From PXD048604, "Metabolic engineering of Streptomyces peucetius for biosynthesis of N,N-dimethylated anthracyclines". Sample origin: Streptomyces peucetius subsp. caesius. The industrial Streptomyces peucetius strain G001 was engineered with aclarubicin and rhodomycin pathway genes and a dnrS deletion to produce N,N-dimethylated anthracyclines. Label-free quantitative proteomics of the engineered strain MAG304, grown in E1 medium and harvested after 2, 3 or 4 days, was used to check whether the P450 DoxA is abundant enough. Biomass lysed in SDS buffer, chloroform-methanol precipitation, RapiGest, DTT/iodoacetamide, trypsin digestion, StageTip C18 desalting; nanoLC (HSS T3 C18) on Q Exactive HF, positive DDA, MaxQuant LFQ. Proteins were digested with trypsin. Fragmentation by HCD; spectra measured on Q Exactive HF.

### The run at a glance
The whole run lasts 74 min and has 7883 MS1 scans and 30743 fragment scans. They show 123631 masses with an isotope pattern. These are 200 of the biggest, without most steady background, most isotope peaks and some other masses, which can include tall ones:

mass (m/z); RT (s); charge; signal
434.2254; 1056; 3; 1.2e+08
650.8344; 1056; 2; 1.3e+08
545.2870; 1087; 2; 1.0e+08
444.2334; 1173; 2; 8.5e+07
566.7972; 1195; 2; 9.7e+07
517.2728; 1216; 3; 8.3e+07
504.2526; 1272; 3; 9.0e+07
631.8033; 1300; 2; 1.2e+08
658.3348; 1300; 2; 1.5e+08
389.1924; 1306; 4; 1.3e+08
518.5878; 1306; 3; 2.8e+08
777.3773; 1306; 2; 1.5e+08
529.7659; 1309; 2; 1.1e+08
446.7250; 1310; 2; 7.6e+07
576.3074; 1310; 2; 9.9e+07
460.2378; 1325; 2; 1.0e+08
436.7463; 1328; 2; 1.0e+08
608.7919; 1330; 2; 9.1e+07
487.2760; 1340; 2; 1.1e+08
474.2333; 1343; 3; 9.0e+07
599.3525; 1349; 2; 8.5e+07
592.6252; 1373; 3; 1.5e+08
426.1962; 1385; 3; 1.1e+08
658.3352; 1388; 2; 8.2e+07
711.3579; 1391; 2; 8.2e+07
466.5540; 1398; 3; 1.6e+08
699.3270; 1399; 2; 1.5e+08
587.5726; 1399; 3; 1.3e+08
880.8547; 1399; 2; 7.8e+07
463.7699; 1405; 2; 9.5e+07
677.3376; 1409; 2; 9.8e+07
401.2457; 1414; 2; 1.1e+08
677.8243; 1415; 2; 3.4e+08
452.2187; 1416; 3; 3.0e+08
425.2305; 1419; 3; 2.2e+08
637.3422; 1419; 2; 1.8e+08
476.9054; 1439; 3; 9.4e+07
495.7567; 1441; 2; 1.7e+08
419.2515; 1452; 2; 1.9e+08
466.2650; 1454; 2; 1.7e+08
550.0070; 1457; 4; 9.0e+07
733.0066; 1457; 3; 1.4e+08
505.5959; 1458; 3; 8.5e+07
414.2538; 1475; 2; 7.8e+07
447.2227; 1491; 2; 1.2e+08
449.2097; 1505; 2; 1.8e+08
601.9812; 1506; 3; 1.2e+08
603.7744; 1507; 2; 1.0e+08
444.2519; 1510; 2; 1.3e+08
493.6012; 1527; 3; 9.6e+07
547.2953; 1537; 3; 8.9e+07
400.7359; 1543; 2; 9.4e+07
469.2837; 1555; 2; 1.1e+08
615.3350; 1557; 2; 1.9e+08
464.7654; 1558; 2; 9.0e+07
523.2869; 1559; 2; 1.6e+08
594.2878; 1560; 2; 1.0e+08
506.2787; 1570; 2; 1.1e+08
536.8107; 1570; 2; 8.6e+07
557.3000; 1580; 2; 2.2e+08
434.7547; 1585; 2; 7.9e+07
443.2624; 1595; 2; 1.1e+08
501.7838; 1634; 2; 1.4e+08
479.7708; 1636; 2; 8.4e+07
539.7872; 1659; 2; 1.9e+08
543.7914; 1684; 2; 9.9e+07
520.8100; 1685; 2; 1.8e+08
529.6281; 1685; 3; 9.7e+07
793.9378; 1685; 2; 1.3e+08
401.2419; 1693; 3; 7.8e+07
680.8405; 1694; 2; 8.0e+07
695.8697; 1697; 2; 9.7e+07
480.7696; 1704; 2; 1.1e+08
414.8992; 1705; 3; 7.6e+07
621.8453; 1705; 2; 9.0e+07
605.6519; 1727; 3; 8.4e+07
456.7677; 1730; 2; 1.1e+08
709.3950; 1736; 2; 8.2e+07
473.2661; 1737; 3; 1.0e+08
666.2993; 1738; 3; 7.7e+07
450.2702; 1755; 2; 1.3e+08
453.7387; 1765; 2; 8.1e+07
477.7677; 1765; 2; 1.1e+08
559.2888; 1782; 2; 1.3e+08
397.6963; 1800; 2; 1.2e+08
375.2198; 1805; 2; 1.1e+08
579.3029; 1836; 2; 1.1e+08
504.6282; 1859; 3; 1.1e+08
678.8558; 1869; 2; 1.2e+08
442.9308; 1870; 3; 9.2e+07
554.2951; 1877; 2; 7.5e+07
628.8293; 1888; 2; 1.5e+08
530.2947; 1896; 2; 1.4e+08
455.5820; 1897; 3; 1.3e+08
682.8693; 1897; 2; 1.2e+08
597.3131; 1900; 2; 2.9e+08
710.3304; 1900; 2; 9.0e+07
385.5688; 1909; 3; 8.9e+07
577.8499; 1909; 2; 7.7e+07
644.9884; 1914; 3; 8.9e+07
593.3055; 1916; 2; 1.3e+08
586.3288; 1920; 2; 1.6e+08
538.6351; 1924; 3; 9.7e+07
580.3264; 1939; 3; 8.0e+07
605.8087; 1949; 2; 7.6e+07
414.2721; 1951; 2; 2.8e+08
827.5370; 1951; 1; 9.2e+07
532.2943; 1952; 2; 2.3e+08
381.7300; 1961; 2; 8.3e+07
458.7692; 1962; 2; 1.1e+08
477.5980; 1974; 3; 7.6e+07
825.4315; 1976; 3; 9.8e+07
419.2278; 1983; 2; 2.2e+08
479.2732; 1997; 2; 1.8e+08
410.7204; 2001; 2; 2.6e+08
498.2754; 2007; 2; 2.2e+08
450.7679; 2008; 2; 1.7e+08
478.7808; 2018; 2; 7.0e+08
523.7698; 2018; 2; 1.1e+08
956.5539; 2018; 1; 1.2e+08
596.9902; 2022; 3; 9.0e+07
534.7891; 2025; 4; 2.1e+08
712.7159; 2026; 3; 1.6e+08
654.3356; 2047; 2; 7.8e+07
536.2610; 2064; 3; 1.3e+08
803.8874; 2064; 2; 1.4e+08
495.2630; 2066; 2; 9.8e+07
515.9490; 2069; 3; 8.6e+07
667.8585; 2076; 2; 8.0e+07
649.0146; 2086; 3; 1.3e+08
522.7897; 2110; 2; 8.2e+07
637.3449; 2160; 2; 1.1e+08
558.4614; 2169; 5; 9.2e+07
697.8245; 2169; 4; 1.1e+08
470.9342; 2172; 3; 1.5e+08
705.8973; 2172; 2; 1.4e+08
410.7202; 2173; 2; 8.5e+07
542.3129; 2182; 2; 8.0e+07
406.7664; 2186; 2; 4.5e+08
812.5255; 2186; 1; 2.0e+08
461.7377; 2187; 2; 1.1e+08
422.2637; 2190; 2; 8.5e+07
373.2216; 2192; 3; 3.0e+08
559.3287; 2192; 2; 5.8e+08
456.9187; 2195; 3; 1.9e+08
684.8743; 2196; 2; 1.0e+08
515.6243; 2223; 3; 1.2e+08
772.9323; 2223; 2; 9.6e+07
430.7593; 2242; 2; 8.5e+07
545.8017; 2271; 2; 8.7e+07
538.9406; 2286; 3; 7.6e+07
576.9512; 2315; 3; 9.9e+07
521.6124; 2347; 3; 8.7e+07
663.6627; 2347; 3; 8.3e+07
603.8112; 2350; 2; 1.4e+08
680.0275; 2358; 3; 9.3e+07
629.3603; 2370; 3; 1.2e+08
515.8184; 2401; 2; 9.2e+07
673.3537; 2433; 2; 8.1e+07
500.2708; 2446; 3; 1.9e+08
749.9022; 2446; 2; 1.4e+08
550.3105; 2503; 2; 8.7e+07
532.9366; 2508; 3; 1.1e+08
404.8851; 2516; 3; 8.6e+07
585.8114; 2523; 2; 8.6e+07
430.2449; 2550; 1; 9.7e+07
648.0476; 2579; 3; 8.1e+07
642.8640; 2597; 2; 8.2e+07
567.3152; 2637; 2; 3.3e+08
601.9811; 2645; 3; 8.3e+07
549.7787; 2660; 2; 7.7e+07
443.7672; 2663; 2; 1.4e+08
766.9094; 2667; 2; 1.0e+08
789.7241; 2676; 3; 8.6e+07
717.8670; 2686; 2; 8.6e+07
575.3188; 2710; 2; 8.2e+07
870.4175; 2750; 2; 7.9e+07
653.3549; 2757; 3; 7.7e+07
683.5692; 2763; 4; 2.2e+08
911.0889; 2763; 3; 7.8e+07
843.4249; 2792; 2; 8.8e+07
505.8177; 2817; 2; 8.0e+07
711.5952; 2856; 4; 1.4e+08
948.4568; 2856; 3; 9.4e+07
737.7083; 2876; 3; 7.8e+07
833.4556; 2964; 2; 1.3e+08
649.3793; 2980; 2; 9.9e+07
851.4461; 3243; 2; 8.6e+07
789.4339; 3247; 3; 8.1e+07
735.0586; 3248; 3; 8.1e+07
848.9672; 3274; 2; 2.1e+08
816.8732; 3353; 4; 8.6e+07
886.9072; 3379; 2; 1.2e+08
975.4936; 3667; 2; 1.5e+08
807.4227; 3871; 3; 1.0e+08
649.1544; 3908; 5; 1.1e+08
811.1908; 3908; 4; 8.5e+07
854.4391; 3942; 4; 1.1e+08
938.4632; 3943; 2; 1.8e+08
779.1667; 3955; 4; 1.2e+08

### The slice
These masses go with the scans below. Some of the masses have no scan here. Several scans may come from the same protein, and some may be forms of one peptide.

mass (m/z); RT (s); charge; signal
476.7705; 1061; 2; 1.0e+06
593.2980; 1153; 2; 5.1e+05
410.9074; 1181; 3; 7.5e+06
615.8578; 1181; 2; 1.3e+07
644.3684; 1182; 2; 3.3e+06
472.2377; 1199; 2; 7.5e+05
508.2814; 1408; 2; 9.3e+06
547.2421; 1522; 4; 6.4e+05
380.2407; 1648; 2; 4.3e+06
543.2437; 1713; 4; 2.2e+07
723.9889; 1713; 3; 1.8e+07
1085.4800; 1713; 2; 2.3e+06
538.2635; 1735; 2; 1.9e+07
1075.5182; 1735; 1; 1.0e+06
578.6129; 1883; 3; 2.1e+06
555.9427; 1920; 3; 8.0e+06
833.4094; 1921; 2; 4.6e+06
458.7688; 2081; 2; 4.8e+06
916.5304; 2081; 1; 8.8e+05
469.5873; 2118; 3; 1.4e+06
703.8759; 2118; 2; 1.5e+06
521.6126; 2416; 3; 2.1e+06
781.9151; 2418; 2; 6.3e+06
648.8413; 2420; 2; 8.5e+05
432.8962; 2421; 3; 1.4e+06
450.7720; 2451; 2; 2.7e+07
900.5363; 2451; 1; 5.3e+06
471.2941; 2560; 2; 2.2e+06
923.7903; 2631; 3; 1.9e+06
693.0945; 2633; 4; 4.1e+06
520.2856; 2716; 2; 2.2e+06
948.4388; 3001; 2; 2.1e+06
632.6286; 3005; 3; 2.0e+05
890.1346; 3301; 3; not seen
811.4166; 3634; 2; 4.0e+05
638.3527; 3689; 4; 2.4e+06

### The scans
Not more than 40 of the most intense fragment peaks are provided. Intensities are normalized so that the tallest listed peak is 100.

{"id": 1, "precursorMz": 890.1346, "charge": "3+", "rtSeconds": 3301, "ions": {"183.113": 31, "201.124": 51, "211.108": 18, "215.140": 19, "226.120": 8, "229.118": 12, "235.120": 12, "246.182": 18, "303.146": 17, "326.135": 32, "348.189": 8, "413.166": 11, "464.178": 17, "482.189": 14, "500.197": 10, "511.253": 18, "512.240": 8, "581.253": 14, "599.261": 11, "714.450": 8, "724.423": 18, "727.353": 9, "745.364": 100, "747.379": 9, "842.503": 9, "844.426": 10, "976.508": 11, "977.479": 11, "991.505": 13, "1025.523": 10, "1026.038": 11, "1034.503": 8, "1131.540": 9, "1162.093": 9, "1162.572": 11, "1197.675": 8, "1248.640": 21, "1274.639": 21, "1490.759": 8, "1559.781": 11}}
Best match: ELGSEVRVFAADVADEHQLQQVVK at M+1
Assignment confidence: 60%
Annotation:
215.140,a2
246.182,y2
714.450,y6
842.503,y7
977.479,b18 2+
1274.639,b12
1490.759,y13-H2O
1559.781,b15

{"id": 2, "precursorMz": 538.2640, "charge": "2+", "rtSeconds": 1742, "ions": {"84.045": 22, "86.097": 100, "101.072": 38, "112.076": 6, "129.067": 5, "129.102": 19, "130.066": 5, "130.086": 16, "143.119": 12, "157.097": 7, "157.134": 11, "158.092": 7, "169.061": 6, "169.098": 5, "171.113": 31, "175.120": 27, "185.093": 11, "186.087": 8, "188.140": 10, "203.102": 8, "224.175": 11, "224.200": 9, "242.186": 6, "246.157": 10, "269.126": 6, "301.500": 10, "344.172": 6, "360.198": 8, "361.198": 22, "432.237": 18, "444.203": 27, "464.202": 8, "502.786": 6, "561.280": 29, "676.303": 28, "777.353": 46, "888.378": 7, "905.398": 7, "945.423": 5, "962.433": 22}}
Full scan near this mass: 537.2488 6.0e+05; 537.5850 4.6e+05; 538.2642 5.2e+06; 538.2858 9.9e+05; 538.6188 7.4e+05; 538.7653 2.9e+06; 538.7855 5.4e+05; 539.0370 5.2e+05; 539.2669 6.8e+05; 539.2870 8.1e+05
Best match: LGQTDEAWR
Assignment confidence: 99%
Annotation:
84.045,immonium E-H2O
86.097,immonium L/I
101.072,immonium Q
143.119,a2
158.092,y1-NH3
171.113,b2
175.120,y1
186.087,int GQ
344.172,y2-NH3
361.198,y2
432.237,y3
444.203,y7-H2O 2+
561.280,y4
676.303,y5
777.353,y6
888.378,y7-NH3
905.398,y7
962.433,y8

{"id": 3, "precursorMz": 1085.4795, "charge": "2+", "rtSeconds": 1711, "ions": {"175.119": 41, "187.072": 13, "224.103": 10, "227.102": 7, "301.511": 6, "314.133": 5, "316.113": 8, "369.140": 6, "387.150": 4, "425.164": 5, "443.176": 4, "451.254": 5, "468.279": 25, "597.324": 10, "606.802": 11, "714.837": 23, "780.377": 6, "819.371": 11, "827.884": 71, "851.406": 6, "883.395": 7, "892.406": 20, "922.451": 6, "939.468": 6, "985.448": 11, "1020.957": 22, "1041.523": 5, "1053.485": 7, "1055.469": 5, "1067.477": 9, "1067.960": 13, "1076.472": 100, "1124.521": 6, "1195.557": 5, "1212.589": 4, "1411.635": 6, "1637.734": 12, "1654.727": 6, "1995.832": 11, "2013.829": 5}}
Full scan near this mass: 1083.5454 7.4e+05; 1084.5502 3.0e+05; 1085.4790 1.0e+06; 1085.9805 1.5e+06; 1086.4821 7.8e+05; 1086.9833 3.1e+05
Best match: EAGEEPESEAAMAAAEEHRR
Assignment confidence: 99%
Annotation:
175.119,y1
187.072,int GE
227.102,int EP
314.133,int PES
316.113,int GEE
369.140,b4-H2O
387.150,b4
443.176,int EPES
451.254,y3-NH3
468.279,y3
597.324,y4
606.802,y11 2+
714.837,y13 2+
780.377,y6-NH3
819.371,y15-NH3 2+
827.884,y15 2+
851.406,y7-NH3
883.395,y16-H2O 2+
892.406,y16 2+
922.451,y8-NH3
939.468,y8
985.448,y18 2+
1020.957,y19 2+
1053.485,y9-NH3
1076.472,precursor-H2O 2+
1124.521,y10-NH3
1195.557,y11-NH3
1212.589,y11
1411.635,y13-NH3
1637.734,y15-NH3
1995.832,b19

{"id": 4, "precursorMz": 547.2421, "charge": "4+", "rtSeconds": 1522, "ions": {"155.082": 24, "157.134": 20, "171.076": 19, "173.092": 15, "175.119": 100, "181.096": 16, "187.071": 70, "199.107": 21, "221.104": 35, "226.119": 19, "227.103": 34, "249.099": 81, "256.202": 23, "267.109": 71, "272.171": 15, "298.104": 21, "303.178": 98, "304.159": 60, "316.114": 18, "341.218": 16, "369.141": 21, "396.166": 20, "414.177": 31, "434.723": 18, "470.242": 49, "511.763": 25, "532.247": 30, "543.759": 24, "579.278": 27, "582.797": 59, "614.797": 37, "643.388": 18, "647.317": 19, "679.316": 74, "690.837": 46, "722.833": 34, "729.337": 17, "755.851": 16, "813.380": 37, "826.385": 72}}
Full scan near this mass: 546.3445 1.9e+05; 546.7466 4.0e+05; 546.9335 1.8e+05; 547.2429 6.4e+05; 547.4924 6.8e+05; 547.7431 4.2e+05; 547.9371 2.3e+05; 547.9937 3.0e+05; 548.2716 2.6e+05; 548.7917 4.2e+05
Relative to scan 3, this peptide measures about 15.99 Da heavier. The peaks in common include scan 3's y1. Moved by the same mass, divided by the ion's charge: scan 3's y11 2+ to 614.797, y13 2+ to 722.833.
Best match: EAGEEPESEAAM[Oxidation]AAAEEHRR
Assignment confidence: 90%
Annotation:
173.092,a2
175.119,y1
298.104,int GEE-H2O
316.114,int GEE
369.141,b4-H2O
434.723,y7 2+
470.242,y8 2+
511.763,y9-CH4SO 2+
543.759,y9 2+
579.278,y10 2+
582.797,y11-CH4SO 2+
614.797,y11 2+
647.317,y12-CH4SO 2+
679.316,y12 2+
690.837,y13-CH4SO 2+
722.833,y13 2+

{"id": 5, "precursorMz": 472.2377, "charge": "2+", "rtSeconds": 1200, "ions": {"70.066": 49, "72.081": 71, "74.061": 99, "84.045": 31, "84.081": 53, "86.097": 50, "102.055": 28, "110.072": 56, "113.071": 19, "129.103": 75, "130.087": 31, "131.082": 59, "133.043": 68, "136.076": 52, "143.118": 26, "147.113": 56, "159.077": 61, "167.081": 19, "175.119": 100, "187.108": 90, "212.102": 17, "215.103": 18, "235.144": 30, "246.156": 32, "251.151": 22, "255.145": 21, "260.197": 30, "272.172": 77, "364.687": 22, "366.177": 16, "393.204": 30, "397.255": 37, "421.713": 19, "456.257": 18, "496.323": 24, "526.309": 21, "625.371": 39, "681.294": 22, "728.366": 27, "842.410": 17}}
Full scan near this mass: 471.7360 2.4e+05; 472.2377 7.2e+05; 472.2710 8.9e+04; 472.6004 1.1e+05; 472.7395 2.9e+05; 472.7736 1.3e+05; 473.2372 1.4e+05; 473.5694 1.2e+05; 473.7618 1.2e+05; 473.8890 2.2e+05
Best match: TGC[Carbamidomethyl]EVHLK
Assignment confidence: 99%
Annotation:
72.081,immonium V
74.061,a1
84.045,immonium E-H2O
84.081,immonium K-NH3
86.097,immonium L/I
102.055,immonium E
110.072,immonium H
129.103,y1-H2O
130.087,y1-NH3
131.082,a2
133.043,immonium C(cam)
147.113,y1
159.077,b2
251.151,int HL
260.197,y2
366.177,int EVH
393.204,y6 2+
397.255,y3
421.713,y7 2+
496.323,y4
625.371,y5
842.410,y7

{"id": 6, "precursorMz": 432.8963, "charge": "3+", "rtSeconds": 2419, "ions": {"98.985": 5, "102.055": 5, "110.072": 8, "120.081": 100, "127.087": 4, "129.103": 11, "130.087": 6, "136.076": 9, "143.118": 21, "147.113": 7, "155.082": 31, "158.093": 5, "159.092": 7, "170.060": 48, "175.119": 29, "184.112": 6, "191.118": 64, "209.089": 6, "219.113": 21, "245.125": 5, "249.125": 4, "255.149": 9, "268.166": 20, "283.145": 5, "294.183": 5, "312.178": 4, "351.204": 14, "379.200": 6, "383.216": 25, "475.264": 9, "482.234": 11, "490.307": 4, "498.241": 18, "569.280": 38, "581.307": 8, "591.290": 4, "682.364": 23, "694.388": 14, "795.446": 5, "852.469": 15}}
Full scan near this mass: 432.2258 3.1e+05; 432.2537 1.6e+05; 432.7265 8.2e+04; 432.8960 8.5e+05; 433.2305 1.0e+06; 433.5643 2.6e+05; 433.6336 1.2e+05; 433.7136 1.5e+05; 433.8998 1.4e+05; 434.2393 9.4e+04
Best match: AFEPGLLADAHR
Assignment confidence: 99%
Source protein: Mg-protoporphyrin IX chelatase (OGH68_08065, A0ABY6I6S7)
Annotation:
102.055,immonium E
110.072,immonium H
120.081,immonium F
127.087,int PG-CO
155.082,int PG
158.093,y1-NH3
175.119,y1
191.118,a2
219.113,b2
268.166,int PGL
312.178,y2
383.216,y3
475.264,y9 2+
498.241,y4
569.280,y5
682.364,y6
795.446,y7
852.469,y8

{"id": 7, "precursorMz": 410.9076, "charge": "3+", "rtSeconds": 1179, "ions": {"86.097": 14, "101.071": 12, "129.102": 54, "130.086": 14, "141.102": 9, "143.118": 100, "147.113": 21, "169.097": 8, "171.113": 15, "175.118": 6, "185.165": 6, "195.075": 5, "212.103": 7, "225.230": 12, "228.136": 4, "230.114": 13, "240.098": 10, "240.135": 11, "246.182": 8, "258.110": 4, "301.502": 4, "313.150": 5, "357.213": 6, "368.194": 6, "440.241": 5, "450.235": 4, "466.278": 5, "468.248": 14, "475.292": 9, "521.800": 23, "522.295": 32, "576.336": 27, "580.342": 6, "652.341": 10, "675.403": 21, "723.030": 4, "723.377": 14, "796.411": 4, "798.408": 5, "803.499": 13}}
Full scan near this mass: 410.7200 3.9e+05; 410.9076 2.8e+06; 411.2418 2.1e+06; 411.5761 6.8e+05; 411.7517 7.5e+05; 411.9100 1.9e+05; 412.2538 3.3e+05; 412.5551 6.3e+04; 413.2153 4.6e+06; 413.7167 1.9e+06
Best match: AVQEKVTTQVK
Assignment confidence: 99%
Annotation:
101.071,immonium Q
129.102,y1-H2O
130.086,y1-NH3
143.118,a2
147.113,y1
171.113,b2
212.103,int TQ-H2O
228.136,int VQ
230.114,int TQ
240.098,int QE-H2O
246.182,y2
258.110,int QE
357.213,y3-NH3
475.292,y4
521.800,y9-H2O 2+
522.295,y9-NH3 2+
576.336,y5
580.342,y10 2+
675.403,y6
803.499,y7

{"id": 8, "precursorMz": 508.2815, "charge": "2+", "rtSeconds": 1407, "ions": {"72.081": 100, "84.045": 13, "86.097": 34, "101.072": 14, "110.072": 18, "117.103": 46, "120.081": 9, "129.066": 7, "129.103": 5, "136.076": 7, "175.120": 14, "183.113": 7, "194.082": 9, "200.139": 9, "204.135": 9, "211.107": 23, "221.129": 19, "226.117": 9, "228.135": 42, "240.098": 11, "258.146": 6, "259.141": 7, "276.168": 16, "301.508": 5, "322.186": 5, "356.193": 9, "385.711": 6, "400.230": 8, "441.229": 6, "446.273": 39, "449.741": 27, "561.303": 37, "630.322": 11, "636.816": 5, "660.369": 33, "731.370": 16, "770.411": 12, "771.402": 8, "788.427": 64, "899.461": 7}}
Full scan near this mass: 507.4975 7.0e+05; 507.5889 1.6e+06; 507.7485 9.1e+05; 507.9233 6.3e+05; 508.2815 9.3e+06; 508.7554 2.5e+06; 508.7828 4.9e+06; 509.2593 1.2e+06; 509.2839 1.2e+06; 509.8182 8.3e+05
Best match: VQQVDGITR
Assignment confidence: 99%
Source protein: Lrp/AsnC ligand binding domain-containing protein (OGH68_26370, A0ABY6ICA3)
Annotation:
72.081,immonium V
84.045,immonium Q-NH3
86.097,immonium L/I
101.072,immonium Q
175.120,y1
200.139,a2
211.107,b2-NH3
228.135,b2
259.141,y2-NH3
276.168,y2
356.193,b3
385.711,y7-H2O 2+
446.273,y4
449.741,y8-H2O 2+
561.303,y5
660.369,y6
770.411,y7-H2O
771.402,y7-NH3
788.427,y7
899.461,y8-NH3

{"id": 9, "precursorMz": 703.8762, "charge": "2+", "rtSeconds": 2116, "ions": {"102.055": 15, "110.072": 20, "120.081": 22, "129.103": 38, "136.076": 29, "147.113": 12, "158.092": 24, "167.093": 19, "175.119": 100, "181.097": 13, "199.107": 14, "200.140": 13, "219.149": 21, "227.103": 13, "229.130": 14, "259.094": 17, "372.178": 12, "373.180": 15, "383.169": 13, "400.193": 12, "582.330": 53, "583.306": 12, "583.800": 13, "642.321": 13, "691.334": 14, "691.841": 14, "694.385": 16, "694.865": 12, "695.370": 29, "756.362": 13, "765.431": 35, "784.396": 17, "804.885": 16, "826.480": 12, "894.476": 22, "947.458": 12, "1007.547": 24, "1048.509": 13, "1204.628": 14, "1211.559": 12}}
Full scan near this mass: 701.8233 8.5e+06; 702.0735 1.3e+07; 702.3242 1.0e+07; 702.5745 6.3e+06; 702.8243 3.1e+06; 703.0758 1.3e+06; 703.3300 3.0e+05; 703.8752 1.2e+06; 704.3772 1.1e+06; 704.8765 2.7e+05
Best match: AGDRLEAAYTLAR
Assignment confidence: 99%
Source protein: Acetyl-coenzyme A carboxylase carboxyl transferase subunits beta/alpha (OGH68_10985, A0ABY6I7Z0)
Annotation:
102.055,immonium E
136.076,immonium Y
158.092,y1-NH3
175.119,y1
229.130,y2-NH3
383.169,b4-NH3
400.193,b4
582.330,y10 2+
642.321,b6
694.385,y6
694.865,precursor-H2O 2+
695.370,precursor-NH3 2+
765.431,y7
784.396,b8
894.476,y8
947.458,b9
1007.547,y9
1048.509,b10

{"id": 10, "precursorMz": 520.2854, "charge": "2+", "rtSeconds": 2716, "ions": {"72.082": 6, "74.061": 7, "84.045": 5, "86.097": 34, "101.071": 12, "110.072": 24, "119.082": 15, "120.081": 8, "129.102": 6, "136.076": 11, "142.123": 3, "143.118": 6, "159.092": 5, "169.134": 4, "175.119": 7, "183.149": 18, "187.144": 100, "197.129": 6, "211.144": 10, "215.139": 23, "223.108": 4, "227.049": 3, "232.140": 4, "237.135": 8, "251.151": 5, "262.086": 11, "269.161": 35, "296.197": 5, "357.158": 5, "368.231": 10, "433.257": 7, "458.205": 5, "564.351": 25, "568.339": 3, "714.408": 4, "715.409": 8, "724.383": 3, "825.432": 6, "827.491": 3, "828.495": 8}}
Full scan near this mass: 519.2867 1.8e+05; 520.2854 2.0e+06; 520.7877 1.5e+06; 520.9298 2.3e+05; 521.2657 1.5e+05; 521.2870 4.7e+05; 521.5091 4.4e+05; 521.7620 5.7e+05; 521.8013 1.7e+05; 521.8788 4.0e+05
Best match: TLTC[Carbamidomethyl]PVVHL
Assignment confidence: 99%
Source protein: Lrp/AsnC ligand binding domain-containing protein (OGH68_26370, A0ABY6ICA3)
Annotation:
72.082,immonium V
74.061,a1
86.097,immonium L/I
110.072,immonium H
187.144,a2
197.129,b2-H2O
215.139,b2
237.135,int VH
251.151,y2-H2O
262.086,int TC[Carbamidomethyl]
269.161,y2
296.197,int PVV
357.158,int C[Carbamidomethyl]PV
368.231,y3
433.257,int PVVH
458.205,b4-H2O
564.351,y5
724.383,y6
825.432,y7

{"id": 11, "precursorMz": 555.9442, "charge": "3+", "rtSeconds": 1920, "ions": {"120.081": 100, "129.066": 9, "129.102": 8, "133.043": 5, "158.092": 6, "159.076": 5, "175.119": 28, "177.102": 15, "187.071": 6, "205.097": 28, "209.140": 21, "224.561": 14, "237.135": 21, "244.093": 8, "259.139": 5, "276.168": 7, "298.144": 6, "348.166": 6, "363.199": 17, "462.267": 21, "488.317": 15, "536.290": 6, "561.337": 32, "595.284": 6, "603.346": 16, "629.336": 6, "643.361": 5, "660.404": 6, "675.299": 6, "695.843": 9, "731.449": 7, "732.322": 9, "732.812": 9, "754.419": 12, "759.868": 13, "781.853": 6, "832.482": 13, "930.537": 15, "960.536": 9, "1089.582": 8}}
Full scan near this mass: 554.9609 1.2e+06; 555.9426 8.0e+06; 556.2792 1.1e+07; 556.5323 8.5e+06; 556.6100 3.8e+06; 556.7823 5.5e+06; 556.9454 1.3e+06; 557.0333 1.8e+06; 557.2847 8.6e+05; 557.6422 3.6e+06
Best match: FGADADEQTKDVLTR
Assignment confidence: 99%
Annotation:
120.081,immonium F
129.066,int GA
158.092,y1-NH3
159.076,int AD-CO
175.119,y1
177.102,a2
187.071,int AD
205.097,b2
244.093,int GAD
259.139,y2-NH3
276.168,y2
488.317,y4
536.290,y9-H2O 2+
603.346,y5
629.336,y11-H2O 2+
695.843,y12 2+
731.449,y6
759.868,y14 2+
832.482,y7
960.536,y8
1089.582,y9

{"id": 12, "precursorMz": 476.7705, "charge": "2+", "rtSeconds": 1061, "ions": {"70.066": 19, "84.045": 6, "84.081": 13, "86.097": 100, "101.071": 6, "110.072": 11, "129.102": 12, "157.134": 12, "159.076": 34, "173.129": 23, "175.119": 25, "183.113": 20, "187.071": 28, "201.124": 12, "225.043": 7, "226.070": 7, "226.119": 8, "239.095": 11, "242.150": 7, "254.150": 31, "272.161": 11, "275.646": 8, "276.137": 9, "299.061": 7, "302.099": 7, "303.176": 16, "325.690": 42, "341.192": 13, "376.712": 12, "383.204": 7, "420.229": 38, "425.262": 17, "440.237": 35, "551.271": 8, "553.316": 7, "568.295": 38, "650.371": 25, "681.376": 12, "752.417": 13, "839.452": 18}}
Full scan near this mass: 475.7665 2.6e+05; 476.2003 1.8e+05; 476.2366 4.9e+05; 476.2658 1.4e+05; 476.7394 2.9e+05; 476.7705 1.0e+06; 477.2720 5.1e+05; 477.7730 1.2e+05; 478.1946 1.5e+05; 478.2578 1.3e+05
Best match: SLAAGIHGAR
Assignment confidence: 65%
Competing matches: LSAAGIHGAR 30%
The peaks leave doubt about the order of one residue pair.
Annotation (first sequence):
86.097,immonium L/I
110.072,immonium H
173.129,a2
175.119,y1
183.113,b2-H2O
201.124,b2
242.150,int AGI
254.150,b3-H2O
272.161,b3
303.176,y3
325.690,b7 2+
341.192,y7 2+
376.712,y8 2+
440.237,y4
553.316,y5
650.371,b7
681.376,y7
752.417,y8

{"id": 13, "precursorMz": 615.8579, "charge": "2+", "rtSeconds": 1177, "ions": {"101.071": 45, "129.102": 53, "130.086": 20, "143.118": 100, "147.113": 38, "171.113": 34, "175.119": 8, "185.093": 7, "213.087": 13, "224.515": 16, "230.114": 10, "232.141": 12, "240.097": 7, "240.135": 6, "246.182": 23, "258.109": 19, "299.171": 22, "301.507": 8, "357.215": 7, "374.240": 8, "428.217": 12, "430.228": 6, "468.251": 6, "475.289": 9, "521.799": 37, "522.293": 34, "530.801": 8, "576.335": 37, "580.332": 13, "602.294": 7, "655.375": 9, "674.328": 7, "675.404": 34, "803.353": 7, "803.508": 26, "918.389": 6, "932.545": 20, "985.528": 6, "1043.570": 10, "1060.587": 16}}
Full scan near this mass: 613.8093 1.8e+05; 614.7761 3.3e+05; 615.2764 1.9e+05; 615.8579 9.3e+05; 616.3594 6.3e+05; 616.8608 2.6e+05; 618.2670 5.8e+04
The same neutral mass as scan 7, in a different charge state and at about the same time. The peaks in common include that scan's b2, y1, y2, y4, y5, y6, y7 and y10 2+.
Best match: AVQEKVTTQVK
Assignment confidence: 99%
Annotation:
101.071,immonium Q
129.102,y1-H2O
130.086,y1-NH3
143.118,a2
147.113,y1
171.113,b2
230.114,int TQ
240.097,int QE-H2O
246.182,y2
258.109,int QE
299.171,b3
357.215,y3-NH3
374.240,y3
428.217,b4
430.228,int VTTQ
475.289,y4
521.799,y9-H2O 2+
522.293,y9-NH3 2+
530.801,y9 2+
576.335,y5
580.332,y10 2+
655.375,b6
675.404,y6
803.508,y7
932.545,y8
985.528,b9
1043.570,y9-NH3
1060.587,y9

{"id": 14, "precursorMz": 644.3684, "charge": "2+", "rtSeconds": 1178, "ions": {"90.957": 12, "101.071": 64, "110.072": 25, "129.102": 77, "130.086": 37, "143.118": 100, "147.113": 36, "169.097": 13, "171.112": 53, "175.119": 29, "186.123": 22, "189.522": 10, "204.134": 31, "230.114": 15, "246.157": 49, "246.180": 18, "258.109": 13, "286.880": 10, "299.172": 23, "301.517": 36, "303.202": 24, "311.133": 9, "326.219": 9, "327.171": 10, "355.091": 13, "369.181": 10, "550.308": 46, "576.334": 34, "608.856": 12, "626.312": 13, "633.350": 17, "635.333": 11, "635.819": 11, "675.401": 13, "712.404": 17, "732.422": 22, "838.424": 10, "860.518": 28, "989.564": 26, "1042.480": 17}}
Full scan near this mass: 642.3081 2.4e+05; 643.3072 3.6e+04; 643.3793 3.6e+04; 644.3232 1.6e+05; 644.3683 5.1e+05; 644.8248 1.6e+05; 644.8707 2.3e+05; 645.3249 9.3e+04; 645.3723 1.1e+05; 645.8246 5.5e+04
Against scan 13, this peptide measures about 57.02 Da heavier. Recurring here: that scan's b2, b3, y1, y2, y5 and y6. Moved by the same mass, divided by the ion's charge: scan 13's b6 to 712.404, y7 to 860.518, y8 to 989.564, y10 2+ to 608.856.
Best match: AVQEK[Carbamidomethyl]VTTQVK
Assignment confidence: 75%
Annotation:
101.071,immonium Q
129.102,y1-H2O
130.086,y1-NH3
143.118,a2
147.113,y1
171.112,b2
230.114,int TQ
246.180,y2
258.109,int QE
299.172,b3
550.308,y9-H2O 2+
576.334,y5
608.856,y10 2+
675.401,y6
712.404,b6
860.518,y7
989.564,y8

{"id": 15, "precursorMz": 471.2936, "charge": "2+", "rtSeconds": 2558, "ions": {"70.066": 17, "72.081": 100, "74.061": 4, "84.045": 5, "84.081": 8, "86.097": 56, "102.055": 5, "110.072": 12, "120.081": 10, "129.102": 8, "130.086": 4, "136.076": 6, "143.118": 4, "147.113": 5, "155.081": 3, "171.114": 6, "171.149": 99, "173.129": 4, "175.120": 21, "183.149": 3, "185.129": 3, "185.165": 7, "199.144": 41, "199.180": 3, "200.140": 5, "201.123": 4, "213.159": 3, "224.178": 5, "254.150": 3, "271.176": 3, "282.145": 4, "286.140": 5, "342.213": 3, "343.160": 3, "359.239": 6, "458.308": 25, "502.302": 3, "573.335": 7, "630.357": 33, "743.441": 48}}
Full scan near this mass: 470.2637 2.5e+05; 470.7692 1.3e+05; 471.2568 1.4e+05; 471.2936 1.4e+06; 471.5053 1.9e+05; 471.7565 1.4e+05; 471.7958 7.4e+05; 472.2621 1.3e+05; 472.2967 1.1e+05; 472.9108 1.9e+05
Best match: VVLGDVALR
Assignment confidence: 99%
Source protein: Mg-protoporphyrin IX chelatase (OGH68_08065, A0ABY6I6S7)
Annotation:
72.081,immonium V
86.097,immonium L/I
143.118,int LG-CO
171.114,int LG
171.149,a2
175.120,y1
185.129,int AL
185.165,int VL-CO
199.144,b2
213.159,int VL
271.176,y2-NH3
286.140,int LGD
342.213,y3-NH3
343.160,int GDVA
359.239,y3
458.308,y4
573.335,y5
630.357,y6
743.441,y7

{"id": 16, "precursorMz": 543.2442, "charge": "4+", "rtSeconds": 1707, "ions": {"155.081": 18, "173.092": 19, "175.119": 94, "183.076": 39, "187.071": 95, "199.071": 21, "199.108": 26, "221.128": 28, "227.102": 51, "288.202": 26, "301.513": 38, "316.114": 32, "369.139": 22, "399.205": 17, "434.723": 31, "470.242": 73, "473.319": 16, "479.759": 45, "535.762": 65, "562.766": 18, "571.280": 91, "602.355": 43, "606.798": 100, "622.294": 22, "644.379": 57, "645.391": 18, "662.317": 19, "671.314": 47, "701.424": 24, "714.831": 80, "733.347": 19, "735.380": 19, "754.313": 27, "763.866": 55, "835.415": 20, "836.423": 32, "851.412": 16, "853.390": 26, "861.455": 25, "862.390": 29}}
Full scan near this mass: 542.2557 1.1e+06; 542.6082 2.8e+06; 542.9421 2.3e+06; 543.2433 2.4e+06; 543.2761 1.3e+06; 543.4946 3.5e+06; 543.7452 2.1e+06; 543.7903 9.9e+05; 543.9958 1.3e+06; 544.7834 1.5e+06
Same neutral mass as scan 3, in a different charge state and at about the same time. The peaks in common include that scan's y1, y11 2+ and y13 2+.
Best match: EAGEEPESEAAMAAAEEHRR
Assignment confidence: 90%
Annotation:
173.092,a2
175.119,y1
183.076,b2-H2O
187.071,int GE
199.108,int EP-CO
227.102,int EP
316.114,int GEE
369.139,b4-H2O
399.205,y6 2+
434.723,y7 2+
470.242,y8 2+
535.762,y9 2+
562.766,y10-NH3 2+
571.280,y10 2+
606.798,y11 2+
662.317,y12-H2O 2+
671.314,y12 2+
714.831,y13 2+
851.412,y7-NH3

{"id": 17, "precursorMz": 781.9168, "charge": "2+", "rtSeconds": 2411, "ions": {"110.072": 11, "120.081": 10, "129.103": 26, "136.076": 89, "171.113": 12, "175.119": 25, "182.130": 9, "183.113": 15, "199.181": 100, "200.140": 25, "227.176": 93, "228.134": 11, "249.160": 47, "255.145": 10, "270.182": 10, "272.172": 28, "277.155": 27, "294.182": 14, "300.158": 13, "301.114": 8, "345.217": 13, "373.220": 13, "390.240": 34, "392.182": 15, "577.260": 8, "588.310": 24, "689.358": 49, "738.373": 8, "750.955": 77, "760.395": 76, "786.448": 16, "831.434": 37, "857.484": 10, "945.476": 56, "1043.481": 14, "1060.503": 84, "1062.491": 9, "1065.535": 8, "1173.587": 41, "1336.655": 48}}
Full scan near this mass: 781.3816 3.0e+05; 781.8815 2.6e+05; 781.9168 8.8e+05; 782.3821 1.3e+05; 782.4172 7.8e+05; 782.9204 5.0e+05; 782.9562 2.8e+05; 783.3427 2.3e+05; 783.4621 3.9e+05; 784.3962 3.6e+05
Best match: LIYLDNAATSQTPR
Assignment confidence: 99%
Annotation:
136.076,immonium Y
175.119,y1
199.181,a2
227.176,b2
249.160,int IY-CO
255.145,y2-NH3
272.172,y2
277.155,int IY
301.114,int DNA
373.220,y3
390.240,b3
392.182,int YLD
588.310,y5
689.358,y6
760.395,y7
831.434,y8
945.476,y9
1043.481,y10-NH3
1060.503,y10
1173.587,y11
1336.655,y12

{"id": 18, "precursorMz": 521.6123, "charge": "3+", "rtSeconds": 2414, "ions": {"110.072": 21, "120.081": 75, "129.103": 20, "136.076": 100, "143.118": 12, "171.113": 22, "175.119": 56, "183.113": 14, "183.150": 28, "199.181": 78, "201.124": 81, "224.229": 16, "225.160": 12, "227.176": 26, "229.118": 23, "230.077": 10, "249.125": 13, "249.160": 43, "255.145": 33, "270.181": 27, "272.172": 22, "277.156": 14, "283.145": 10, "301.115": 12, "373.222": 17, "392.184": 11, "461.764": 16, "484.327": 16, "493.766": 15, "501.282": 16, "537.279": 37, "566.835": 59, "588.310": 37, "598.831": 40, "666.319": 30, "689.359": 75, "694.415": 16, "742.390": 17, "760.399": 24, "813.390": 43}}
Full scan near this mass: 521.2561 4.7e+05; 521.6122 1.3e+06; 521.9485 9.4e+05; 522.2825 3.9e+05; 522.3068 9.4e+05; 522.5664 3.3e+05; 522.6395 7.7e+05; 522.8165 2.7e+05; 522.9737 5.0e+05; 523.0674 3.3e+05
The same neutral mass as scan 17, in a different charge state and at about the same time. Shared peaks include scan 17's b2, y1, y2, y3, y5, y6 and y7.
Best match: LIYLDNAATSQTPR
Assignment confidence: 99%
Annotation:
136.076,immonium Y
175.119,y1
199.181,a2
201.124,int LD-CO
227.176,b2
229.118,int LD
230.077,int DN
249.160,int IY-CO
255.145,y2-NH3
272.172,y2
277.156,int IY
301.115,int DNA
373.222,y3
392.184,int YLD
501.282,y4
588.310,y5
689.359,y6
742.390,y7-H2O
760.399,y7

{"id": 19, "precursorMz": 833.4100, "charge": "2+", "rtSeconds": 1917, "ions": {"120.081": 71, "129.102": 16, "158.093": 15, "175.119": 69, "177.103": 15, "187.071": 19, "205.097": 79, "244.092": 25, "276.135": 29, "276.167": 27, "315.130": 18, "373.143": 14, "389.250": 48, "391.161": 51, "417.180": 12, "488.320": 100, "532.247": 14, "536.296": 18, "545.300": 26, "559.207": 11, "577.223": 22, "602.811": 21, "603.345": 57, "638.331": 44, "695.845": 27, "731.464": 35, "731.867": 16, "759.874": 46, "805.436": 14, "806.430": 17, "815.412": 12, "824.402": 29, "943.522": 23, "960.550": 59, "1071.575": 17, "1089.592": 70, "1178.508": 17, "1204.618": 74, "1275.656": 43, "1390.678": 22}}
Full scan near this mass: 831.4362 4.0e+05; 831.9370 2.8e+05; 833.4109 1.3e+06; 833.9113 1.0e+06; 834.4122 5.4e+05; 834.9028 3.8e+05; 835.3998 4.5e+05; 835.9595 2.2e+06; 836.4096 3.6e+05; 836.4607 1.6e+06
Same neutral mass as scan 11, in a different charge state and at about the same time. The peaks in common include scan 11's y1, y2, y4, y5, y8, y9, y12 2+ and y14 2+.
Best match: FGADADEQTKDVLTR
Assignment confidence: 99%
Annotation:
120.081,immonium F
158.093,y1-NH3
175.119,y1
177.103,a2
187.071,int AD
205.097,b2
244.092,int GAD
276.135,b3
276.167,y2
315.130,int GADA
389.250,y3
391.161,b4
488.320,y4
536.296,y9-H2O 2+
545.300,y9 2+
577.223,b6
602.811,y10 2+
603.345,y5
638.331,y11 2+
695.845,y12 2+
759.874,y14 2+
824.402,precursor-H2O 2+
943.522,y8-NH3
960.550,y8
1071.575,y9-H2O
1089.592,y9
1178.508,b11
1204.618,y10
1275.656,y11
1390.678,y12

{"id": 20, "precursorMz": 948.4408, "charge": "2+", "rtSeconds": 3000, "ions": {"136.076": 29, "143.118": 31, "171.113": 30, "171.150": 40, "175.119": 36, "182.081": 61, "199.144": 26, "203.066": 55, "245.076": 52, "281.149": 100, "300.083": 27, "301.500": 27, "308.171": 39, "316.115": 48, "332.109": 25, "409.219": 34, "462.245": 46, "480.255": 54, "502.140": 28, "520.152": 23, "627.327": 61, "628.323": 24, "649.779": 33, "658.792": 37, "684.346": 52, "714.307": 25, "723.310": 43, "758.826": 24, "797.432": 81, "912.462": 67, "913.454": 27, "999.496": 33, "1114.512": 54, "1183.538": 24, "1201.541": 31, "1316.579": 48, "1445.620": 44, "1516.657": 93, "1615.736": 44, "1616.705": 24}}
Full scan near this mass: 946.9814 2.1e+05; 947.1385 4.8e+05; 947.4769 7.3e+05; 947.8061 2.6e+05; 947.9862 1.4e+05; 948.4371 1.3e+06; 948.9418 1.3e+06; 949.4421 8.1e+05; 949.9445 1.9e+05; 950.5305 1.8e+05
Best match: AVHTAFGLDSDSDEAVVY
Assignment confidence: 99%
Annotation:
136.076,immonium Y
143.118,a2
171.113,b2
171.150,int VV-CO
182.081,y1
199.144,int VV
203.066,int DS
245.076,int DE
281.149,y2
308.171,b3
316.115,int DEA
332.109,int SDE
409.219,b4
462.245,b5-H2O
480.255,b5
627.327,b6
649.779,b13-H2O 2+
658.792,b13 2+
684.346,b7
714.307,b14-H2O 2+
723.310,b14 2+
758.826,b15 2+
797.432,b8
912.462,b9
999.496,b10
1114.512,b11
1183.538,b12-H2O
1201.541,b12
1316.579,b13
1445.620,b14
1516.657,b15
1615.736,b16

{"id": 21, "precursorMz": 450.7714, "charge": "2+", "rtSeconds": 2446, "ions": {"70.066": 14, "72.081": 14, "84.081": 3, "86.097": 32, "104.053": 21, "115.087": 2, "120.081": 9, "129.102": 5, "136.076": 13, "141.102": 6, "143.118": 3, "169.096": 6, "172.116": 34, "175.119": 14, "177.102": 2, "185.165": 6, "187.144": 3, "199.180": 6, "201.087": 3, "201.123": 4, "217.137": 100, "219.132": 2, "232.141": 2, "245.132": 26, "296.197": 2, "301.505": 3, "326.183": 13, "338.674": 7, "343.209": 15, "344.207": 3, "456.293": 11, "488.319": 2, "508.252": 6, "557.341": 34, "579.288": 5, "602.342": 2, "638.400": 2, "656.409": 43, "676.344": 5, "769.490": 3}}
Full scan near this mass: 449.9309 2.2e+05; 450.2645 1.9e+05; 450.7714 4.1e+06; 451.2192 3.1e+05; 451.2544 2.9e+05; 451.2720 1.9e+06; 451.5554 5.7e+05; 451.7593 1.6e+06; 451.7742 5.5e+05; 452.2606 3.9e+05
Best match: MIVTLPAR
Assignment confidence: 99%
Annotation:
70.066,immonium P
72.081,immonium V
86.097,immonium L/I
104.053,immonium M
141.102,int PA-CO
169.096,int PA
175.119,y1
201.123,int VT
217.137,a2
245.132,b2
326.183,y3-NH3
343.209,y3
456.293,y4
557.341,y5
638.400,y6-H2O
656.409,y6
769.490,y7

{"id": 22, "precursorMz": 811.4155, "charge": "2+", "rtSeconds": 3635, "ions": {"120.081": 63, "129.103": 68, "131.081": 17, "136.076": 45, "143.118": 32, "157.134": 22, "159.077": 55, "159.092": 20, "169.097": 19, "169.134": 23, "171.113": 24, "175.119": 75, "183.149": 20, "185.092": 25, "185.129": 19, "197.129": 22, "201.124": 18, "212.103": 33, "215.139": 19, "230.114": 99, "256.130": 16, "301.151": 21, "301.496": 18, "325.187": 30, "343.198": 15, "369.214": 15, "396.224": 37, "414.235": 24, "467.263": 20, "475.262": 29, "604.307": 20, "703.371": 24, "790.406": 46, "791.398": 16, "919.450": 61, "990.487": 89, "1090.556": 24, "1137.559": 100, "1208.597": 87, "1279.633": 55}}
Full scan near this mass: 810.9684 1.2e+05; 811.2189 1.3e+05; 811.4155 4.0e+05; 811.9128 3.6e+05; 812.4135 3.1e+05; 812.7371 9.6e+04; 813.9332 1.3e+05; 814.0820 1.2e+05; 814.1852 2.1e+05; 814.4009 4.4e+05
Best match: SAALAAFAESVESAAAR
Assignment confidence: 99%
Annotation:
120.081,immonium F
131.081,a2
157.134,int AL-CO
159.077,b2
175.119,y1
185.129,int AL
212.103,b3-H2O
230.114,b3
301.151,int SAAA
325.187,b4-H2O
343.198,b4
396.224,b5-H2O
414.235,b5
467.263,b6-H2O
475.262,y5
604.307,y6
703.371,b8
790.406,y8
919.450,b10
990.487,y10
1137.559,y11
1208.597,y12
1279.633,y13

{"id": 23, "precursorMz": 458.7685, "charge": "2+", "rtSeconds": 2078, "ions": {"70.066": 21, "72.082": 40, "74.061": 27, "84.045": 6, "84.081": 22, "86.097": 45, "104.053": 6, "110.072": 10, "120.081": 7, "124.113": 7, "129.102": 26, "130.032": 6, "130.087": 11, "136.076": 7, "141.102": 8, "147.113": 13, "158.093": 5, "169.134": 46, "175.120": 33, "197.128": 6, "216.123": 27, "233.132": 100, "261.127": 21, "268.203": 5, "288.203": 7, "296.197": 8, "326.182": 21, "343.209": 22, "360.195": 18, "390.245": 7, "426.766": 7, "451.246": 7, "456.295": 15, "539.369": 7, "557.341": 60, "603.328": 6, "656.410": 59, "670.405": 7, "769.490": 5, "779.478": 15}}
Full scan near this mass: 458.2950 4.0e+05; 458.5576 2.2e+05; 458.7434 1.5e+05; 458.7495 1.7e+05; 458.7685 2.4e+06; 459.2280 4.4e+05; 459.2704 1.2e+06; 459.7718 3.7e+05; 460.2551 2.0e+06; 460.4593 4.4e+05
Compared with scan 21, this peptide measures about 15.99 Da heavier. Shared peaks include that scan's y1, y3, y4, y5, y6 and y7. Shifted by that mass: scan 21's b2 to 261.127.
Best match: M[Oxidation]IVTLPAR
Assignment confidence: 99%
Annotation:
70.066,immonium P
72.082,immonium V
74.061,immonium T
86.097,immonium L/I
104.053,immonium M
158.093,y1-NH3
175.120,y1
197.128,b2-CH4SO
233.132,a2
261.127,b2
296.197,b3-CH4SO
326.182,y3-NH3
343.209,y3
360.195,b3
426.766,precursor-CH4SO 2+
456.295,y4
557.341,y5
656.410,y6
769.490,y7

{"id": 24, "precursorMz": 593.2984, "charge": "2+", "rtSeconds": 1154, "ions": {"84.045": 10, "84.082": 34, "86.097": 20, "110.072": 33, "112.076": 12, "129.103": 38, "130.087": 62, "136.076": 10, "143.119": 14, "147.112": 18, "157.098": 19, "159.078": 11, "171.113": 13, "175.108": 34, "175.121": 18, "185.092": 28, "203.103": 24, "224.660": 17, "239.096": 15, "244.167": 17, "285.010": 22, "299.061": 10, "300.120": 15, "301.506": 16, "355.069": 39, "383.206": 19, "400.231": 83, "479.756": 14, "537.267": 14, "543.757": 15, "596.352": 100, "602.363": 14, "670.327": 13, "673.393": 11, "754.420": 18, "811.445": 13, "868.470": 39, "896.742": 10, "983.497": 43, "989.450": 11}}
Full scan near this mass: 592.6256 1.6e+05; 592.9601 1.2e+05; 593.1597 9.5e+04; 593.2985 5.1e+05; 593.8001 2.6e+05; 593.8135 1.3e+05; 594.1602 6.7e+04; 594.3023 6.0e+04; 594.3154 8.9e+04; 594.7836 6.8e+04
Best match: TTDGGGTPVPQR
Assignment confidence: 99%
Annotation:
84.045,immonium Q-NH3
159.078,int GT
175.108,a2
175.121,y1
185.092,b2-H2O
203.103,b2
300.120,b3-H2O
383.206,y3-NH3
400.231,y3
596.352,y5
754.420,y7
811.445,y8
868.470,y9
983.497,y10

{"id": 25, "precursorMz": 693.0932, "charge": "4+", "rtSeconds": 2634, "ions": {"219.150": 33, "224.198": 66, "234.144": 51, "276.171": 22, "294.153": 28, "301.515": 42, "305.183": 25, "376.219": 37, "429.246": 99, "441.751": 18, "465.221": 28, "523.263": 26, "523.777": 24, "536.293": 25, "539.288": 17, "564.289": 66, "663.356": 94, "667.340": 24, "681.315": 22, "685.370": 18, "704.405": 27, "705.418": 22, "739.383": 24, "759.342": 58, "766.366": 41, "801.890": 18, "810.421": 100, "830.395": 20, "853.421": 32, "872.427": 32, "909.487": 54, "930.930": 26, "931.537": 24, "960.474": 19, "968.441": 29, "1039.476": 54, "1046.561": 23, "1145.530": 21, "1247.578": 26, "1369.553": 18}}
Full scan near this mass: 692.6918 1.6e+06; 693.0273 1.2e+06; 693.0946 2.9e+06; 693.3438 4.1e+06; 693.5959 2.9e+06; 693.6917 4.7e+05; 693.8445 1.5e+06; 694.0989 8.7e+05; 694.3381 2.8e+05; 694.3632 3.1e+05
Best match: AAQGHVVFVNSGAGLNAHADWGAYAASK
Assignment confidence: 99%
Annotation:
234.144,y2
294.153,int GHV
305.183,y3
376.219,y4
465.221,b5
536.293,a6
539.288,y5
564.289,b6
663.356,b7
667.340,y7
681.315,y13 2+
766.366,y15 2+
801.890,y16 2+
810.421,b8
830.395,y17 2+
853.421,y8
909.487,b9
930.930,y19 2+
968.441,y9
1039.476,y10
1247.578,y12

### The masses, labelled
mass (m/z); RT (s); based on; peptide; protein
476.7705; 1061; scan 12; SLAAGIHGAR (uncertain); -
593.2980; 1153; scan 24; TTDGGGTPVPQR; -
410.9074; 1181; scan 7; AVQEKVTTQVK; -
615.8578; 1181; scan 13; AVQEKVTTQVK; -
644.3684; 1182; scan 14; AVQEK[Carbamidomethyl]VTTQVK (uncertain); -
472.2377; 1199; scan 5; TGC[Carbamidomethyl]EVHLK; -
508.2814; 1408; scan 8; VQQVDGITR; Lrp/AsnC ligand binding domain-containing protein (A0ABY6ICA3)
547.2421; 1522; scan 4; EAGEEPESEAAM[Oxidation]AAAEEHRR; -
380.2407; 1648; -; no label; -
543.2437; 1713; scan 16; EAGEEPESEAAMAAAEEHRR; -
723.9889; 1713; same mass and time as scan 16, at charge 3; EAGEEPESEAAMAAAEEHRR; -
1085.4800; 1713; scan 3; EAGEEPESEAAMAAAEEHRR; -
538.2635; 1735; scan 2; LGQTDEAWR; -
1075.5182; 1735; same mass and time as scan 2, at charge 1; LGQTDEAWR; -
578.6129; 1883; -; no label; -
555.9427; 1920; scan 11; FGADADEQTKDVLTR; -
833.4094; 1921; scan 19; FGADADEQTKDVLTR; -
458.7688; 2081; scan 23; M[Oxidation]IVTLPAR; -
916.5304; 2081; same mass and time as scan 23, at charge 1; M[Oxidation]IVTLPAR; -
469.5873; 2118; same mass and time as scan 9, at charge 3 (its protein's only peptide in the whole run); AGDRLEAAYTLAR; Acetyl-coenzyme A carboxylase carboxyl transferase subunits beta/alpha (A0ABY6I7Z0) (rests on one peptide)
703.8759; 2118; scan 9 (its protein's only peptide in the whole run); AGDRLEAAYTLAR; Acetyl-coenzyme A carboxylase carboxyl transferase subunits beta/alpha (A0ABY6I7Z0) (rests on one peptide)
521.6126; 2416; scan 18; LIYLDNAATSQTPR; -
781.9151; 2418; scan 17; LIYLDNAATSQTPR; -
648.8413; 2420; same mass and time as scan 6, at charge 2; AFEPGLLADAHR; Mg-protoporphyrin IX chelatase (A0ABY6I6S7)
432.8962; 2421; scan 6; AFEPGLLADAHR; Mg-protoporphyrin IX chelatase (A0ABY6I6S7)
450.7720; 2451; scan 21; MIVTLPAR; -
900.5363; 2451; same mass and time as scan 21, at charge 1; MIVTLPAR; -
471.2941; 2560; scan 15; VVLGDVALR; Mg-protoporphyrin IX chelatase (A0ABY6I6S7)
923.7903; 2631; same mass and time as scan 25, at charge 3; AAQGHVVFVNSGAGLNAHADWGAYAASK; -
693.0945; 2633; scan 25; AAQGHVVFVNSGAGLNAHADWGAYAASK; -
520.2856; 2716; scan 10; TLTC[Carbamidomethyl]PVVHL; Lrp/AsnC ligand binding domain-containing protein (A0ABY6ICA3)
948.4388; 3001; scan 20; AVHTAFGLDSDSDEAVVY; -
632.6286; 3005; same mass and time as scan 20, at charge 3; AVHTAFGLDSDSDEAVVY; -
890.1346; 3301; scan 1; ELGSEVRVFAADVADEHQLQQVVK at M+1 (uncertain); -
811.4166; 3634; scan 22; SAALAAFAESVESAAAR; -
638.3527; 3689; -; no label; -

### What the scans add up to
- Scans 6 and 15: 2 peptides of Mg-protoporphyrin IX chelatase (OGH68_08065, A0ABY6I6S7). These scans cover residues 121-132 and 253-261 of its 679 residues.
- Scans 8 and 10: 2 peptides of Lrp/AsnC ligand binding domain-containing protein (OGH68_26370, A0ABY6ICA3). These scans cover residues 60-77 of its 77 residues.